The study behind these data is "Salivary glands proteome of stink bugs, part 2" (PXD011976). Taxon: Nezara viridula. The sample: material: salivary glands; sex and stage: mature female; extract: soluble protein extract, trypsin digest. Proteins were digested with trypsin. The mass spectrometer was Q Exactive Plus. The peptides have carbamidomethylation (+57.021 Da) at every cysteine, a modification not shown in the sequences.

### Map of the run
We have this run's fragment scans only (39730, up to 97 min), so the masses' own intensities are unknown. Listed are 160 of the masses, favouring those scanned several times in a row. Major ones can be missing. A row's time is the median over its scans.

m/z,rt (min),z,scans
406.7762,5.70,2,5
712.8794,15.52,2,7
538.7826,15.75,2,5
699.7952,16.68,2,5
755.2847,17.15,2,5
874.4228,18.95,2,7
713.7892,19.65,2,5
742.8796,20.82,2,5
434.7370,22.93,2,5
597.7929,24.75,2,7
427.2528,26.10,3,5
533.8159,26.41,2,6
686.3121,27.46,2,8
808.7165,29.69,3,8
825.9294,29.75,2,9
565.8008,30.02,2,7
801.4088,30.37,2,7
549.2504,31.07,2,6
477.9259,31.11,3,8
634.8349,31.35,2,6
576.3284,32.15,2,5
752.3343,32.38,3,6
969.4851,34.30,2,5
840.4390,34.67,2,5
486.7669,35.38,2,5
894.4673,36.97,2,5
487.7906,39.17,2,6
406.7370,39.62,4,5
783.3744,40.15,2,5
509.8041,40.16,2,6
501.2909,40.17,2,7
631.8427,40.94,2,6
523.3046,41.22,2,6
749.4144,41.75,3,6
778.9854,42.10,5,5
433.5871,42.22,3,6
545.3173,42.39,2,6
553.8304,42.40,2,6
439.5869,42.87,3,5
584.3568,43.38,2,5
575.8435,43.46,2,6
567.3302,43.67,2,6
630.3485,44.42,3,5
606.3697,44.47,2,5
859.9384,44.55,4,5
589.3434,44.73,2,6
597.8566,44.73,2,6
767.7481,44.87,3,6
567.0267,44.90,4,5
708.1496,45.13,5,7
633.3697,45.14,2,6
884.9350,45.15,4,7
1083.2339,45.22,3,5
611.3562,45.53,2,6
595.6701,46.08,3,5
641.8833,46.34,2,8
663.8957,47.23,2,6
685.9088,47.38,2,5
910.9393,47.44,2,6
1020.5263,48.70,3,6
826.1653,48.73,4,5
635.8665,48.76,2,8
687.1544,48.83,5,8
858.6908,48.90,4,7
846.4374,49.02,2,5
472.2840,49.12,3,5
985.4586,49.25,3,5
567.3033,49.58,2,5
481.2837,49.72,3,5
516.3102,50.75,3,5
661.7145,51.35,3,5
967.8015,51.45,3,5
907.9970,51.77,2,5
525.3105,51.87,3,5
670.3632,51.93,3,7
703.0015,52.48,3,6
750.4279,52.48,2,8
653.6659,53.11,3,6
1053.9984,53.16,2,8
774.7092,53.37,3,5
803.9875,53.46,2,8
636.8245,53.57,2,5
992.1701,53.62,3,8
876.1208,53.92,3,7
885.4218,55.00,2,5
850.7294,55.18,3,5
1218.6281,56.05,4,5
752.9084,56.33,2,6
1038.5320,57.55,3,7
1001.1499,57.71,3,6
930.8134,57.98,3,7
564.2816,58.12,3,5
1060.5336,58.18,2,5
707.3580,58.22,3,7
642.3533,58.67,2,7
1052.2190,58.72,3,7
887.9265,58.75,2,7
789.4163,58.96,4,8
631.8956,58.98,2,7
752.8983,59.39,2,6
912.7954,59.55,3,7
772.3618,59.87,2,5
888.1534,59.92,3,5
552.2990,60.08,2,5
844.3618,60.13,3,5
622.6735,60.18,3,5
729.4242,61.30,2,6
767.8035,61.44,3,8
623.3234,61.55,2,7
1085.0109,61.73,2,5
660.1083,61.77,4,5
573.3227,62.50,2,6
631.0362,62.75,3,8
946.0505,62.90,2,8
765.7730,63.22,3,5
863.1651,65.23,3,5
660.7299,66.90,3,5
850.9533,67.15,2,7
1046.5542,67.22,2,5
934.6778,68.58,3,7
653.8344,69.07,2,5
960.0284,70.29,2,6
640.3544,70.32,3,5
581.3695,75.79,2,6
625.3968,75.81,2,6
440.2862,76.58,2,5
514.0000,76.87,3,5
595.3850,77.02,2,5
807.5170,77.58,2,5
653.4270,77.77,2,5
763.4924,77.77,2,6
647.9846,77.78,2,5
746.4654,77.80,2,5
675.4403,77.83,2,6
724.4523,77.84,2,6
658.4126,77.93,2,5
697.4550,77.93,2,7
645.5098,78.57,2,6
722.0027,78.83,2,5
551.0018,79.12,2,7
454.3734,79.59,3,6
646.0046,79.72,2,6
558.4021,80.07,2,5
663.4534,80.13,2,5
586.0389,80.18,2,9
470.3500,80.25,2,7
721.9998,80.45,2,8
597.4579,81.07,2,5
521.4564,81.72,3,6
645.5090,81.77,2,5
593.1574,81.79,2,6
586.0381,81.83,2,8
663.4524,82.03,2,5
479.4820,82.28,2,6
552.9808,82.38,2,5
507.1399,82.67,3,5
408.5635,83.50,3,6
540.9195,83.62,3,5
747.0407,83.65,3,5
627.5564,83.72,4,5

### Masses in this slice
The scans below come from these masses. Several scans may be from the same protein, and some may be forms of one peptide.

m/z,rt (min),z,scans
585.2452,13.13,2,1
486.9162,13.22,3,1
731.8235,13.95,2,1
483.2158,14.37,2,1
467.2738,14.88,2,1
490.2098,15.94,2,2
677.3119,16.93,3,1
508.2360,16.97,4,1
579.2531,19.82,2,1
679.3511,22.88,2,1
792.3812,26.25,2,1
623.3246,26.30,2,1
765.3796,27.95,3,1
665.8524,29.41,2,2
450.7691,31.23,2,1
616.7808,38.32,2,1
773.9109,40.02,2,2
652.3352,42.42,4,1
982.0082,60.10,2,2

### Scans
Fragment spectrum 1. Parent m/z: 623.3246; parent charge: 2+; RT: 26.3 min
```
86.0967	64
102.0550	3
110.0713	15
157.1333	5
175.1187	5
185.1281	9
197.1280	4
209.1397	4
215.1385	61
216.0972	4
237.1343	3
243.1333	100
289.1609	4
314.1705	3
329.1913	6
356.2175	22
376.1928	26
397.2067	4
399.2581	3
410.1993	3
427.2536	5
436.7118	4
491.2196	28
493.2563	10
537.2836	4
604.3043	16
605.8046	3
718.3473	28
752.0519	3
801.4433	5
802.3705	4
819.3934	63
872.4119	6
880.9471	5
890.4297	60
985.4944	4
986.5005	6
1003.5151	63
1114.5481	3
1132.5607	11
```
Matched peaks: 86.0967 imm. L/I, 102.0550 imm. E, 157.1333 int. LA-CO, 175.1187 y1, 185.1281 int. LA, 215.1385 a2, 216.0972 int. TN, 243.1333 b2, 289.1609 y3, 314.1705 int. ELA, 356.2175 b3, 376.1928 y4, 399.2581 a4, 410.1993 y8(2+), 427.2536 b4, 436.7118 y9-H2O(2+), 491.2196 y5, 493.2563 y10-H2O(2+), 604.3043 y6, 718.3473 y7, 802.3705 y8-NH3, 819.3934 y8, 872.4119 y9-H2O, 890.4297 y9, 985.4944 y10-H2O, 1003.5151 y10, 1114.5481 y11-H2O, 1132.5607 y11
Sequence: IELATNLDSGGR
Conf.: near certain, 99%
Other contenders: -
Source protein: RRM domain-containing protein (NEZAVI_LOCUS15347, A0A9P0HTZ9)

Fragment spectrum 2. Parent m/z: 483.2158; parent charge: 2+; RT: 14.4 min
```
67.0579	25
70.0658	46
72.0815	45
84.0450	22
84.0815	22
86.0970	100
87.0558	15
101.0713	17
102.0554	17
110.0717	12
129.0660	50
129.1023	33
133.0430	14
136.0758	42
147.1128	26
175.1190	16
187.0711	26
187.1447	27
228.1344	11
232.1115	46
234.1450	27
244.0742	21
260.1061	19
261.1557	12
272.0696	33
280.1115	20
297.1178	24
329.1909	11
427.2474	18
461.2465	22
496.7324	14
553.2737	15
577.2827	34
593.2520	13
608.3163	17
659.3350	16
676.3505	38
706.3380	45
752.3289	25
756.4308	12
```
Matched peaks: 72.0815 imm. V, 84.0450 imm. E-H2O, 84.0815 imm. K-NH3, 86.0970 imm. L/I, 102.0554 a1, 129.1023 y1-H2O, 133.0430 imm. C(cam), 147.1128 y1, 234.1450 y2, 272.0696 b2-H2O, 577.2827 y5, 659.3350 y6-NH3, 676.3505 y6
Sequence: ECVDDISK
Conf.: likely, 75%
Other contenders: -
Source protein: RRM domain-containing protein (NEZAVI_LOCUS15347, A0A9P0HTZ9), if the peptide is right

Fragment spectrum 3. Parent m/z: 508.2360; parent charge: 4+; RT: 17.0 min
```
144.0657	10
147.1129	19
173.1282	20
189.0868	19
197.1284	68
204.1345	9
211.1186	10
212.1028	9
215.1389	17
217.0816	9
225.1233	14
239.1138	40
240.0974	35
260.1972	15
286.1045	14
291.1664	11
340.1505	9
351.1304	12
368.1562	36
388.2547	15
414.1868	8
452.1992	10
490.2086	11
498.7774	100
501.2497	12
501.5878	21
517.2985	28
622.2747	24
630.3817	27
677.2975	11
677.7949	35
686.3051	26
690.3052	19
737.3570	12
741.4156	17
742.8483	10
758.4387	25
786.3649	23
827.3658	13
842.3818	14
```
Matched peaks: 147.1129 y1, 204.1345 y2, 215.1389 a2, 225.1233 b2-H2O, 291.1664 y3, 340.1505 b3-H2O, 622.2747 y11(2+), 677.2975 y12-H2O(2+), 677.7949 y12-NH3(2+), 686.3051 y12(2+), 742.8483 y13(2+), 786.3649 y14(2+), 842.3818 y8
Sequence: EIDTSIQYTHHDNNASGK
Conf.: very likely, 90%
Other contenders: -
Source protein: RRM domain-containing protein (NEZAVI_LOCUS15347, A0A9P0HTZ9)

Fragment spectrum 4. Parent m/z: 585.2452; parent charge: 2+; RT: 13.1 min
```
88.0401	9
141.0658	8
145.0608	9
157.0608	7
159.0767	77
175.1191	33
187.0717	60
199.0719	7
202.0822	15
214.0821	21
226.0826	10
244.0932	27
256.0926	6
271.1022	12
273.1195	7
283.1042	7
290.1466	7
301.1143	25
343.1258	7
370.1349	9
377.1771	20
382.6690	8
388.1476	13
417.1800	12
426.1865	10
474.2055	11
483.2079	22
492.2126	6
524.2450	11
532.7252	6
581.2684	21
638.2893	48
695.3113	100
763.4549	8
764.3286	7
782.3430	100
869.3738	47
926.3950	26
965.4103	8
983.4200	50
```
Matched peaks: 88.0401 a1, 145.0608 int. GS, 159.0767 a2, 175.1191 y1, 187.0717 b2, 202.0822 int. GGS, 226.0826 b3-H2O, 244.0932 b3, 273.1195 y2-NH3, 283.1042 b4-H2O, 290.1466 y2, 301.1143 b4, 370.1349 b5-H2O, 377.1771 y3, 382.6690 y8-H2O(2+), 388.1476 b5, 426.1865 y9-H2O(2+), 483.2079 y11-H2O(2+), 492.2126 y11(2+), 524.2450 y4, 581.2684 y5, 638.2893 y6, 695.3113 y7, 764.3286 y8-H2O, 782.3430 y8, 869.3738 y9, 926.3950 y10, 965.4103 y11-H2O, 983.4200 y11
Sequence: DAGGSSGGGFSDR
Conf.: near certain, 99%
Other contenders: -
Source protein: RRM domain-containing protein (NEZAVI_LOCUS15347, A0A9P0HTZ9)

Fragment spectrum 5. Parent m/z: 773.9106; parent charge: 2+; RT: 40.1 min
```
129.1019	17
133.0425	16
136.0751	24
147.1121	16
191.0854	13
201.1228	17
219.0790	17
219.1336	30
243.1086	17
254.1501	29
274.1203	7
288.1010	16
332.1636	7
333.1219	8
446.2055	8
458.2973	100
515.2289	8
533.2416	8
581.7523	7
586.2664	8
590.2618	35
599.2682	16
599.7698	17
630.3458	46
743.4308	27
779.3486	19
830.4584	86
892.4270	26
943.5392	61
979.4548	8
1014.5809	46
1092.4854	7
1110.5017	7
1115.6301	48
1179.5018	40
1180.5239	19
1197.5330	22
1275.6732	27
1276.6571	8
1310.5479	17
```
Matched peaks: 129.1019 y1-H2O, 133.0425 imm. C(cam), 147.1121 y1, 201.1228 int. SL, 254.1501 b3-H2O, 274.1203 int. LC, 333.1219 int. CTA, 446.2055 int. LCTA, 458.2973 y4, 515.2289 b5-H2O, 533.2416 b5, 586.2664 b6-H2O, 630.3458 y6, 743.4308 y7, 830.4584 y8, 943.5392 y9, 1014.5809 y10, 1115.6301 y11, 1275.6732 y12
Sequence: ASLCTALSLGDPTLK
Conf.: near certain, 99%
Other contenders: -
Source protein: RRM domain-containing protein (NEZAVI_LOCUS15347, A0A9P0HTZ9)

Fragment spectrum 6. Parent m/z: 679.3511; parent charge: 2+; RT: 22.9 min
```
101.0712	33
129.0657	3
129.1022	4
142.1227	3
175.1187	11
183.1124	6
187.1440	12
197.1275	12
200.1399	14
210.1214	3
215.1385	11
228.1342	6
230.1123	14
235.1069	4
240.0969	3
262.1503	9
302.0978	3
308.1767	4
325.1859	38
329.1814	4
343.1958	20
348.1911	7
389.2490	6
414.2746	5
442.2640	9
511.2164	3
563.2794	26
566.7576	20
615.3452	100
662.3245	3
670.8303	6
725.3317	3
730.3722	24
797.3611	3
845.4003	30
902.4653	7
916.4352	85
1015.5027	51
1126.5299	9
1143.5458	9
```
Matched peaks: 101.0712 imm. Q, 175.1187 y1, 187.1440 a2, 197.1275 b2-H2O, 200.1399 int. QV-CO, 215.1385 b2, 228.1342 int. QV, 230.1123 int. TQ, 302.0978 int. ADD, 325.1859 b3-H2O, 329.1814 int. TQV, 343.1958 b3, 389.2490 y3, 442.2640 b4, 563.2794 y10-H2O(2+), 615.3452 y5, 670.8303 precursor-NH3(2+), 730.3722 y6, 845.4003 y7, 916.4352 y8, 1015.5027 y9, 1126.5299 y10-NH3
Sequence: LTQVADDPETLR
Conf.: near certain, 99%
Other contenders: -
Source protein: LIM and SH3 domain protein Lasp (NEZAVI_LOCUS12183, A0A9P0HKA6)

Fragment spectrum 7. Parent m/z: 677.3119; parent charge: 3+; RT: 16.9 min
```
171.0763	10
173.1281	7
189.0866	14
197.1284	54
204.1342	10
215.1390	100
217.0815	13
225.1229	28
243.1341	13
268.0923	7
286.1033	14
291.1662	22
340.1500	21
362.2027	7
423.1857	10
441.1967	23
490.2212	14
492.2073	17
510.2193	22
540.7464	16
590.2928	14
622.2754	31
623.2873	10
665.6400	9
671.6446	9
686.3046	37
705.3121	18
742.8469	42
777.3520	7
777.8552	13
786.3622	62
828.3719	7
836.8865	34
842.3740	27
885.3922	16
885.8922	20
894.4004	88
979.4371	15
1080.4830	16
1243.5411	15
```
The same neutral mass as scan 3, at another charge and at about the same time. Shared peaks include scan 3's y2, y3, y8, y11(2+), y12(2+), y13(2+) and y14(2+).
Matched peaks: 171.0763 int. TS-H2O, 189.0866 int. TS, 204.1342 y2, 215.1390 a2, 217.0815 int. DT, 225.1229 b2-H2O, 243.1341 b2, 291.1662 y3, 340.1500 b3-H2O, 362.2027 y4, 441.1967 b4-H2O, 490.2212 y9(2+), 540.7464 y10(2+), 590.2928 y6, 622.2754 y11(2+), 686.3046 y12(2+), 705.3121 y7, 742.8469 y13(2+), 777.3520 y14-H2O(2+), 777.8552 y14-H2O(2+) iso1, 786.3622 y14(2+), 828.3719 y15-NH3(2+), 836.8865 y15(2+), 842.3740 y8, 885.3922 y16-H2O(2+), 885.8922 y16-NH3(2+), 894.4004 y16(2+), 979.4371 y9, 1080.4830 y10, 1243.5411 y11
Sequence: EIDTSIQYTHHDNNASGK
Conf.: near certain, 99%
Other contenders: -
Source protein: RRM domain-containing protein (NEZAVI_LOCUS15347, A0A9P0HTZ9)

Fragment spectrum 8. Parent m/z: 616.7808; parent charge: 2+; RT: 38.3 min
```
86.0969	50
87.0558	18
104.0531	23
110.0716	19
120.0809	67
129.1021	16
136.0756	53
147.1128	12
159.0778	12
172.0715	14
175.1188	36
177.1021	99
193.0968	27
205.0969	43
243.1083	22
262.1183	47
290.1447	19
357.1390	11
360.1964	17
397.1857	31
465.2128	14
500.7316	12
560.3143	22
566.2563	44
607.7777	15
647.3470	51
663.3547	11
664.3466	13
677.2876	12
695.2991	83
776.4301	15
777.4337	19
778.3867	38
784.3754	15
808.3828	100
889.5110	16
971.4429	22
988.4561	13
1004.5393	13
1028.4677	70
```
Matched peaks: 86.0969 imm. L/I, 120.0809 imm. F, 136.0756 imm. Y, 175.1188 y1, 177.1021 a2, 205.0969 b2, 262.1183 b3, 290.1447 y2, 566.2563 y4, 607.7777 precursor-H2O(2+), 677.2876 y5-H2O, 695.2991 y5, 808.3828 y6, 971.4429 y7, 1028.4677 y8
Sequence: GFGYIEFEDR
Conf.: near certain, 99%
Other contenders: -
Source protein: RRM domain-containing protein (NEZAVI_LOCUS15347, A0A9P0HTZ9)

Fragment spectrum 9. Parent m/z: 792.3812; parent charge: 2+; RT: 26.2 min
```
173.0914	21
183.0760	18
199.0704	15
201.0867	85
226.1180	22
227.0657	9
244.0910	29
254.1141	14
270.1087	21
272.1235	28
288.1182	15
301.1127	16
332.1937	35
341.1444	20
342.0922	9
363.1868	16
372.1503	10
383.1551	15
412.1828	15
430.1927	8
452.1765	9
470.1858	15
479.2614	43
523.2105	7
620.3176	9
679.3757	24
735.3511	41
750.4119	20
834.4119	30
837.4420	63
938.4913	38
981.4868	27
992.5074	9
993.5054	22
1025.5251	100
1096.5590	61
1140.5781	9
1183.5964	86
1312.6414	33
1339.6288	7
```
Matched peaks: 173.0914 a2, 183.0760 b2-H2O, 201.0867 b2, 254.1141 b3-H2O, 270.1087 int. AES-H2O, 272.1235 b3, 288.1182 int. AES, 332.1937 y4, 383.1551 b4-H2O, 470.1858 b5-H2O, 479.2614 y5, 679.3757 y7, 750.4119 y8, 837.4420 y9, 938.4913 y10, 1025.5251 y11, 1096.5590 y12, 1183.5964 y13, 1312.6414 y14
Sequence: EAAESASTSASIFGGAK
Conf.: near certain, 99%
Other contenders: -
Source protein: RRM domain-containing protein (NEZAVI_LOCUS15347, A0A9P0HTZ9)

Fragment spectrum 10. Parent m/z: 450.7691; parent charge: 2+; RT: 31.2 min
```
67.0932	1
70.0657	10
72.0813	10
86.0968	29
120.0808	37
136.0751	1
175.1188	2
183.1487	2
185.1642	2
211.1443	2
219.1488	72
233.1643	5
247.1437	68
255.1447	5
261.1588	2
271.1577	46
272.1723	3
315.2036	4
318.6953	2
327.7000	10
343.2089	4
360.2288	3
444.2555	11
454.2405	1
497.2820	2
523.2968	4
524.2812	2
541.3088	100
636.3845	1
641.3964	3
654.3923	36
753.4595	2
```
Matched peaks: 70.0657 imm. P, 72.0813 imm. V, 86.0968 imm. L/I, 120.0808 imm. F, 175.1188 y1, 183.1487 int. LP-CO, 211.1443 int. LP, 219.1488 a2, 247.1437 b2, 255.1447 y2-NH3, 271.1577 y5(2+), 272.1723 y2, 318.6953 y6-H2O(2+), 327.7000 y6(2+), 343.2089 y3, 360.2288 b3, 444.2555 y4, 523.2968 y5-H2O, 524.2812 y5-NH3, 541.3088 y5, 636.3845 y6-H2O, 654.3923 y6, 753.4595 y7
Sequence: FVLPTAPR
Conf.: near certain, 99%
Other contenders: -
Source protein: RRM domain-containing protein (NEZAVI_LOCUS15347, A0A9P0HTZ9)

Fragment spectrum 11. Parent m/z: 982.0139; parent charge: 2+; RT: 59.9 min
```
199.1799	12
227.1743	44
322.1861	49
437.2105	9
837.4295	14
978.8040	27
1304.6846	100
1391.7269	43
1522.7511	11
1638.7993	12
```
Matched peaks: 199.1799 a2, 227.1743 b2, 322.1861 y2, 437.2105 y3, 1304.6846 y11, 1391.7269 y12, 1522.7511 y13
Sequence: LLVDMSPEQLTSVIDFR
Conf.: very likely, 90%
Other contenders: -
Source protein: Mitochondrial enolase superfamily member 1 (NEZAVI_LOCUS1792, A0A9P0E2N9)

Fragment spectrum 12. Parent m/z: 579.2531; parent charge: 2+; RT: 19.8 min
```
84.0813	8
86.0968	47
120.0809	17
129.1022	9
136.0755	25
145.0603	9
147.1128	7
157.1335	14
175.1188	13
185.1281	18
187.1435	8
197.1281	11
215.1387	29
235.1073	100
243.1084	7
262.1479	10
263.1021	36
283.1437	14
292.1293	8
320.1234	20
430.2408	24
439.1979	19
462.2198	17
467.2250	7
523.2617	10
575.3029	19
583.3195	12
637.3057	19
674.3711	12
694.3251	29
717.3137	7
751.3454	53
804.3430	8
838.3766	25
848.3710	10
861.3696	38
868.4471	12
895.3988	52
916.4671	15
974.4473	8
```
Matched peaks: 120.0809 imm. F, 145.0603 int. GS, 175.1188 y1, 235.1073 a2, 262.1479 y2, 263.1021 b2, 292.1293 a3, 320.1234 b3, 439.1979 y11-H2O(2+), 523.2617 y5, 637.3057 y7, 694.3251 y8, 751.3454 y9, 838.3766 y10, 895.3988 y11
Sequence: DFGSGGGGGGFSR
Conf.: near certain, 99%
Other contenders: -
Source protein: RRM domain-containing protein (NEZAVI_LOCUS15347, A0A9P0HTZ9)

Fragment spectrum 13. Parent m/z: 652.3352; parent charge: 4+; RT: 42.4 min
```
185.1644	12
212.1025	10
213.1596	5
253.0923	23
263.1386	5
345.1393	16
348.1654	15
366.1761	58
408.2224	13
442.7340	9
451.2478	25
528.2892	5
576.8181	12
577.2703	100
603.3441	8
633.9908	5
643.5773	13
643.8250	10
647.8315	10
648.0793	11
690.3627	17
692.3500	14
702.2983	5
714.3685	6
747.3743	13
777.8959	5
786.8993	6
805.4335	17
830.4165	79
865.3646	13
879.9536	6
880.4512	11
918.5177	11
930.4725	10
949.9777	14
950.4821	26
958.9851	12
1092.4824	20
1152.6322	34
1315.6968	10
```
Matched peaks: 212.1025 int. PN, 253.0923 b2, 345.1393 int. SEQ, 348.1654 b3-H2O, 366.1761 b3, 408.2224 y3, 451.2478 y7-NH3(2+), 528.2892 y8(2+), 576.8181 y9(2+), 577.2703 b5, 647.8315 precursor-H2O(4+), 648.0793 precursor-NH3(4+), 692.3500 y5, 747.3743 b7, 777.8959 y12-H2O(2+), 786.8993 y12(2+), 805.4335 y6, 830.4165 y13(2+), 879.9536 y14(2+), 880.4512 y14(2+) iso1, 918.5177 y7, 930.4725 y15(2+), 949.9777 y16-H2O(2+), 950.4821 y16-H2O(2+) iso1, 958.9851 y16(2+), 1152.6322 y9, 1315.6968 y10
Sequence: HDIPNIGTVSEQYPHLIFHNFK
Conf.: near certain, 99%
Other contenders: -
Source protein: Brix domain-containing protein (NEZAVI_LOCUS557, A0A9P0E3E4)

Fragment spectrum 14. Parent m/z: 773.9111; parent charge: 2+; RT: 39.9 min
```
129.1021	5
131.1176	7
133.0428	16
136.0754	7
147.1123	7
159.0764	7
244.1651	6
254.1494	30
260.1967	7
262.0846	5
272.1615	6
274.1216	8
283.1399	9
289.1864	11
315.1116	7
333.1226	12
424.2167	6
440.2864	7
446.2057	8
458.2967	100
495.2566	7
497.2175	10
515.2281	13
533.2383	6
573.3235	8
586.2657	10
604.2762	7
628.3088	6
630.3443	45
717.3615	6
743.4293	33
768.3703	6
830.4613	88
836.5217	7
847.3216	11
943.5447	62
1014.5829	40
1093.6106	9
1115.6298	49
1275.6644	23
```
The same precursor as scan 5 and at about the same time. The peaks in common include scan 5's y4, y6, y7, y8, y9, y10, y11 and y12.
Matched peaks: 129.1021 y1-H2O, 133.0428 imm. C(cam), 147.1123 y1, 159.0764 b2, 244.1651 a3, 254.1494 b3-H2O, 260.1967 y2, 262.0846 int. CT, 272.1615 b3, 274.1216 int. LC, 315.1116 int. CTA-H2O, 333.1226 int. CTA, 440.2864 y4-H2O, 446.2057 int. LCTA, 458.2967 y4, 515.2281 b5-H2O, 533.2383 b5, 573.3235 y5, 586.2657 b6-H2O, 604.2762 b6, 630.3443 y6, 717.3615 b7, 743.4293 y7, 830.4613 y8, 943.5447 y9, 1014.5829 y10, 1115.6298 y11, 1275.6644 y12
Sequence: ASLCTALSLGDPTLK
Conf.: near certain, 99%
Other contenders: -
Source protein: RRM domain-containing protein (NEZAVI_LOCUS15347, A0A9P0HTZ9)

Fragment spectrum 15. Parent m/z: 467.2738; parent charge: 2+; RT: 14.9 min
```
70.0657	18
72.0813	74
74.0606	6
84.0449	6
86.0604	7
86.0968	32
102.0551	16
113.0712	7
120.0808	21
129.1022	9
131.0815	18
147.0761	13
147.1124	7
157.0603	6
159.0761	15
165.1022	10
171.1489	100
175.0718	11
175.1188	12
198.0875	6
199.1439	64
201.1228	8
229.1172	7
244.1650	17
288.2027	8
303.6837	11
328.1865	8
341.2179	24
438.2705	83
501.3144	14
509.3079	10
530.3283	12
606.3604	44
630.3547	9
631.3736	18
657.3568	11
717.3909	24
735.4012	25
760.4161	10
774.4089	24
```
Matched peaks: 70.0657 imm. P, 72.0813 imm. V, 84.0449 imm. E-H2O, 102.0551 imm. E, 129.1022 y1-H2O, 147.1124 y1, 171.1489 a2, 199.1439 b2, 201.1228 int. VE-CO, 229.1172 int. VE, 244.1650 y2, 303.6837 y6(2+), 328.1865 b3, 341.2179 y3, 438.2705 y4, 509.3079 y5, 606.3604 y6, 717.3909 y7-H2O, 735.4012 y7
Sequence: VVEPAPPPK
Conf.: near certain, 99%
Other contenders: -
Source protein: RRM domain-containing protein (NEZAVI_LOCUS15347, A0A9P0HTZ9)

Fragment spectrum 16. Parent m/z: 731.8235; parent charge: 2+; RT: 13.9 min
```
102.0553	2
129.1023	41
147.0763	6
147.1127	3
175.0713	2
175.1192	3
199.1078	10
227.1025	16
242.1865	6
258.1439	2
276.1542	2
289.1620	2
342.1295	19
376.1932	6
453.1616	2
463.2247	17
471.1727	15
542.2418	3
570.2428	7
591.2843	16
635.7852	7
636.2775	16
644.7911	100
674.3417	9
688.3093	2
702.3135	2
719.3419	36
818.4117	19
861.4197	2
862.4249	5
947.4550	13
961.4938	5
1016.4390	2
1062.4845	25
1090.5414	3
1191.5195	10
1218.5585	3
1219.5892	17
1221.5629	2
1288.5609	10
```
Matched peaks: 102.0553 imm. E, 147.0763 a2, 175.0713 b2, 175.1192 y1, 199.1078 int. PE-CO, 227.1025 int. PE, 289.1620 y2, 342.1295 int. PED, 376.1932 y3, 463.2247 y4, 471.1727 int. PEDE, 570.2428 int. PEDEV, 591.2843 y5, 635.7852 y11-H2O(2+), 636.2775 y11-NH3(2+), 644.7911 y11(2+), 688.3093 y12(2+), 702.3135 y6-NH3, 719.3419 y6, 818.4117 y7, 947.4550 y8, 1062.4845 y9, 1191.5195 y10
Sequence: SSPEDEVQQSSNR
Conf.: near certain, 99%
Other contenders: -
Source protein: RRM domain-containing protein (NEZAVI_LOCUS15347, A0A9P0HTZ9)

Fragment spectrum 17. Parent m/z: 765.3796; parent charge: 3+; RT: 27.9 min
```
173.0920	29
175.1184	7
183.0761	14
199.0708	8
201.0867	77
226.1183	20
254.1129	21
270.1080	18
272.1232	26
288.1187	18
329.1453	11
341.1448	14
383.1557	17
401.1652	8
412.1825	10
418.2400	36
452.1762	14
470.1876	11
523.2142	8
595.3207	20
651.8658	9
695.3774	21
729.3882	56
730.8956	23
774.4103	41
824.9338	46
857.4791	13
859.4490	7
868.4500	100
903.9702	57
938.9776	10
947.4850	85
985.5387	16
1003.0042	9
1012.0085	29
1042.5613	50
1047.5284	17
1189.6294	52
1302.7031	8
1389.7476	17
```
Against scan 9, the neutral mass is about 710.37 Da heavier. Recurring here: that scan's b2 and b3. Shifted by that mass: scan 9's y4 to 1042.5613 (y11 here), y5 to 1189.6294 (y12 here), y7 to 1389.7476 (y14 here).
Matched peaks: 173.0920 a2, 175.1184 y1, 183.0761 b2-H2O, 201.0867 b2, 254.1129 b3-H2O, 270.1080 int. AES-H2O, 272.1232 b3, 288.1187 int. AES, 383.1557 b4-H2O, 401.1652 b4, 418.2400 y4, 470.1876 b5-H2O, 595.3207 y12(2+), 651.8658 y13(2+), 695.3774 y14(2+), 729.3882 y7, 730.8956 y15(2+), 774.4103 y16(2+), 824.9338 y17(2+), 857.4791 y8, 859.4490 y18-H2O(2+), 868.4500 y18(2+), 903.9702 y19(2+), 938.9776 y20-NH3(2+), 947.4850 y20(2+), 985.5387 y10, 1003.0042 y21-H2O(2+), 1012.0085 y21(2+), 1042.5613 y11, 1047.5284 y22(2+), 1189.6294 y12, 1302.7031 y13, 1389.7476 y14
Sequence: EAAESASTSASIFGGAKPVDTAAR
Conf.: near certain, 99%
Other contenders: -
Source protein: RRM domain-containing protein (NEZAVI_LOCUS15347, A0A9P0HTZ9)

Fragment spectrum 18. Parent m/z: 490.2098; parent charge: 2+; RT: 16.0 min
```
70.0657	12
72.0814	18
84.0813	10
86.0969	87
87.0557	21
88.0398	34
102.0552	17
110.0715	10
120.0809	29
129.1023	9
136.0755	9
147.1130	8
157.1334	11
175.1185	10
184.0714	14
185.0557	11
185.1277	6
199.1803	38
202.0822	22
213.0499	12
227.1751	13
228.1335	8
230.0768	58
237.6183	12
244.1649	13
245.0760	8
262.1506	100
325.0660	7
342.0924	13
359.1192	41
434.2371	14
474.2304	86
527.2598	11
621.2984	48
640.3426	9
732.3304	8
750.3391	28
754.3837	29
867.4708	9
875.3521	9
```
Matched peaks: 70.0657 imm. P, 87.0557 a1, 88.0398 imm. D, 102.0552 imm. E, 120.0809 imm. F, 175.1185 y1, 202.0822 a2, 213.0499 b2-NH3, 230.0768 b2, 237.6183 y4(2+), 245.0760 int. DE, 262.1506 y2, 342.0924 b3-NH3, 359.1192 b3, 474.2304 y4, 621.2984 y5, 732.3304 y6-H2O, 750.3391 y6
Sequence: NDEFPDSR
Conf.: near certain, 99%
Other contenders: -
Source protein: RRM domain-containing protein (NEZAVI_LOCUS15347, A0A9P0HTZ9)

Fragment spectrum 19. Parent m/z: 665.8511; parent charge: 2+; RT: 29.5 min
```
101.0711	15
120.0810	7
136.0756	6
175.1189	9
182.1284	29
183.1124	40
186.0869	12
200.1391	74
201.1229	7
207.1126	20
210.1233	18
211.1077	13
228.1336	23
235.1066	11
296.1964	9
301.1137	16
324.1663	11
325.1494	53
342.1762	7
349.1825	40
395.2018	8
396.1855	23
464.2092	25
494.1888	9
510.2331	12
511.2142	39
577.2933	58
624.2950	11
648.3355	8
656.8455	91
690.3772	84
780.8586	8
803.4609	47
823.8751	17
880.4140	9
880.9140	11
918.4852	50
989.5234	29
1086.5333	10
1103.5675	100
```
Matched peaks: 101.0711 a1, 175.1189 y1, 186.0869 int. NA, 200.1391 a2, 210.1233 b2-H2O, 211.1077 b2-NH3, 228.1336 b2, 301.1137 int. NAD, 324.1663 b3-H2O, 325.1494 b3-NH3, 342.1762 b3, 349.1825 y3, 395.2018 b4-H2O, 396.1855 b4-NH3, 464.2092 y4, 510.2331 b5-H2O, 511.2142 b5-NH3, 577.2933 y5, 624.2950 b6-NH3, 656.8455 precursor-H2O(2+), 690.3772 y6, 803.4609 y7, 918.4852 y8, 989.5234 y9, 1086.5333 y10-NH3, 1103.5675 y10
Sequence: QVNADIIIDSSR
Conf.: near certain, 99%
Other contenders: -
Source protein: RRM domain-containing protein (NEZAVI_LOCUS15347, A0A9P0HTZ9)

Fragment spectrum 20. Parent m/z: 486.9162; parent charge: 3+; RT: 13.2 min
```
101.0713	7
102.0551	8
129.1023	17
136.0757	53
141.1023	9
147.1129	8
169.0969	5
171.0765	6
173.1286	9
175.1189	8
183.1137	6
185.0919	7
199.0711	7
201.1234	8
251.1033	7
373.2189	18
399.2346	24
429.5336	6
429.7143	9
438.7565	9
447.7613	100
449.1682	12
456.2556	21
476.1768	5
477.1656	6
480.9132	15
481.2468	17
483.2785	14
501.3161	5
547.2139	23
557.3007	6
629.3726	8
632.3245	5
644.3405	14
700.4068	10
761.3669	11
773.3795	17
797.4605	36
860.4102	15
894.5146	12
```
Matched peaks: 101.0713 a1, 136.0757 imm. Y, 141.1023 int. AP-CO, 169.0969 int. AP, 175.1189 y1, 199.0711 b2-NH3, 373.2189 y3, 399.2346 y7(2+), 438.7565 y8-H2O(2+), 447.7613 y8(2+), 476.1768 b4-H2O, 477.1656 b4-NH3, 480.9132 precursor-H2O(3+), 481.2468 precursor-H2O(3+) iso1, 483.2785 y9(2+), 501.3161 y4, 547.2139 b5-H2O, 629.3726 y5, 700.4068 y6, 797.4605 y7, 894.5146 y8
Sequence: QSDYAPPAQKPTR
Conf.: near certain, 99%
Other contenders: -
Source protein: LIM and SH3 domain protein Lasp (NEZAVI_LOCUS12183, A0A9P0HKA6)

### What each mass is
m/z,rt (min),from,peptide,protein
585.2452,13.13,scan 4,DAGGSSGGGFSDR,RRM domain-containing protein (A0A9P0HTZ9)
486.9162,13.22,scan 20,QSDYAPPAQKPTR,LIM and SH3 domain protein Lasp (A0A9P0HKA6)
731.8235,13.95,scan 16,SSPEDEVQQSSNR,RRM domain-containing protein (A0A9P0HTZ9)
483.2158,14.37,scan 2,ECVDDISK (uncertain),"RRM domain-containing protein (A0A9P0HTZ9), if the peptide is right"
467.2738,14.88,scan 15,VVEPAPPPK,RRM domain-containing protein (A0A9P0HTZ9)
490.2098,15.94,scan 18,NDEFPDSR,RRM domain-containing protein (A0A9P0HTZ9)
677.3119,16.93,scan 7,EIDTSIQYTHHDNNASGK,RRM domain-containing protein (A0A9P0HTZ9)
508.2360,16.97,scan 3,EIDTSIQYTHHDNNASGK,RRM domain-containing protein (A0A9P0HTZ9)
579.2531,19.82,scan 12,DFGSGGGGGGFSR,RRM domain-containing protein (A0A9P0HTZ9)
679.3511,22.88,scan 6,LTQVADDPETLR,LIM and SH3 domain protein Lasp (A0A9P0HKA6)
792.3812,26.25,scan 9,EAAESASTSASIFGGAK,RRM domain-containing protein (A0A9P0HTZ9)
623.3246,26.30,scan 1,IELATNLDSGGR,RRM domain-containing protein (A0A9P0HTZ9)
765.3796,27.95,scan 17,EAAESASTSASIFGGAKPVDTAAR,RRM domain-containing protein (A0A9P0HTZ9)
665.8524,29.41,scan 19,QVNADIIIDSSR,RRM domain-containing protein (A0A9P0HTZ9)
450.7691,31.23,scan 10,FVLPTAPR,RRM domain-containing protein (A0A9P0HTZ9)
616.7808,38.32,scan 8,GFGYIEFEDR,RRM domain-containing protein (A0A9P0HTZ9)
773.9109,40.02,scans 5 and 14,ASLCTALSLGDPTLK,RRM domain-containing protein (A0A9P0HTZ9)
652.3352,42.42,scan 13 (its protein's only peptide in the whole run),HDIPNIGTVSEQYPHLIFHNFK,Brix domain-containing protein (A0A9P0E3E4) (rests on one peptide)
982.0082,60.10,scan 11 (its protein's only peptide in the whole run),LLVDMSPEQLTSVIDFR,Mitochondrial enolase superfamily member 1 (A0A9P0E2N9) (rests on one peptide)

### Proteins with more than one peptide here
- Scans 1, 3, 4, 5, 7, 8, 9, 10, 12, 14, 15, 16, 17, 18 and 19: 13 peptides of RRM domain-containing protein (NEZAVI_LOCUS15347, A0A9P0HTZ9). These scans cover residues 15-26, 38-63, 122-146, 152-163, 211-223, 275-287, 382-405, 416-423, 448-456 and 473-485 of its 578 residues. Scan 2 may belong here too.
- Scans 6 and 20: 2 peptides of LIM and SH3 domain protein Lasp (NEZAVI_LOCUS12183, A0A9P0HKA6). These scans cover residues 97-108 and 156-168 of its 305 residues.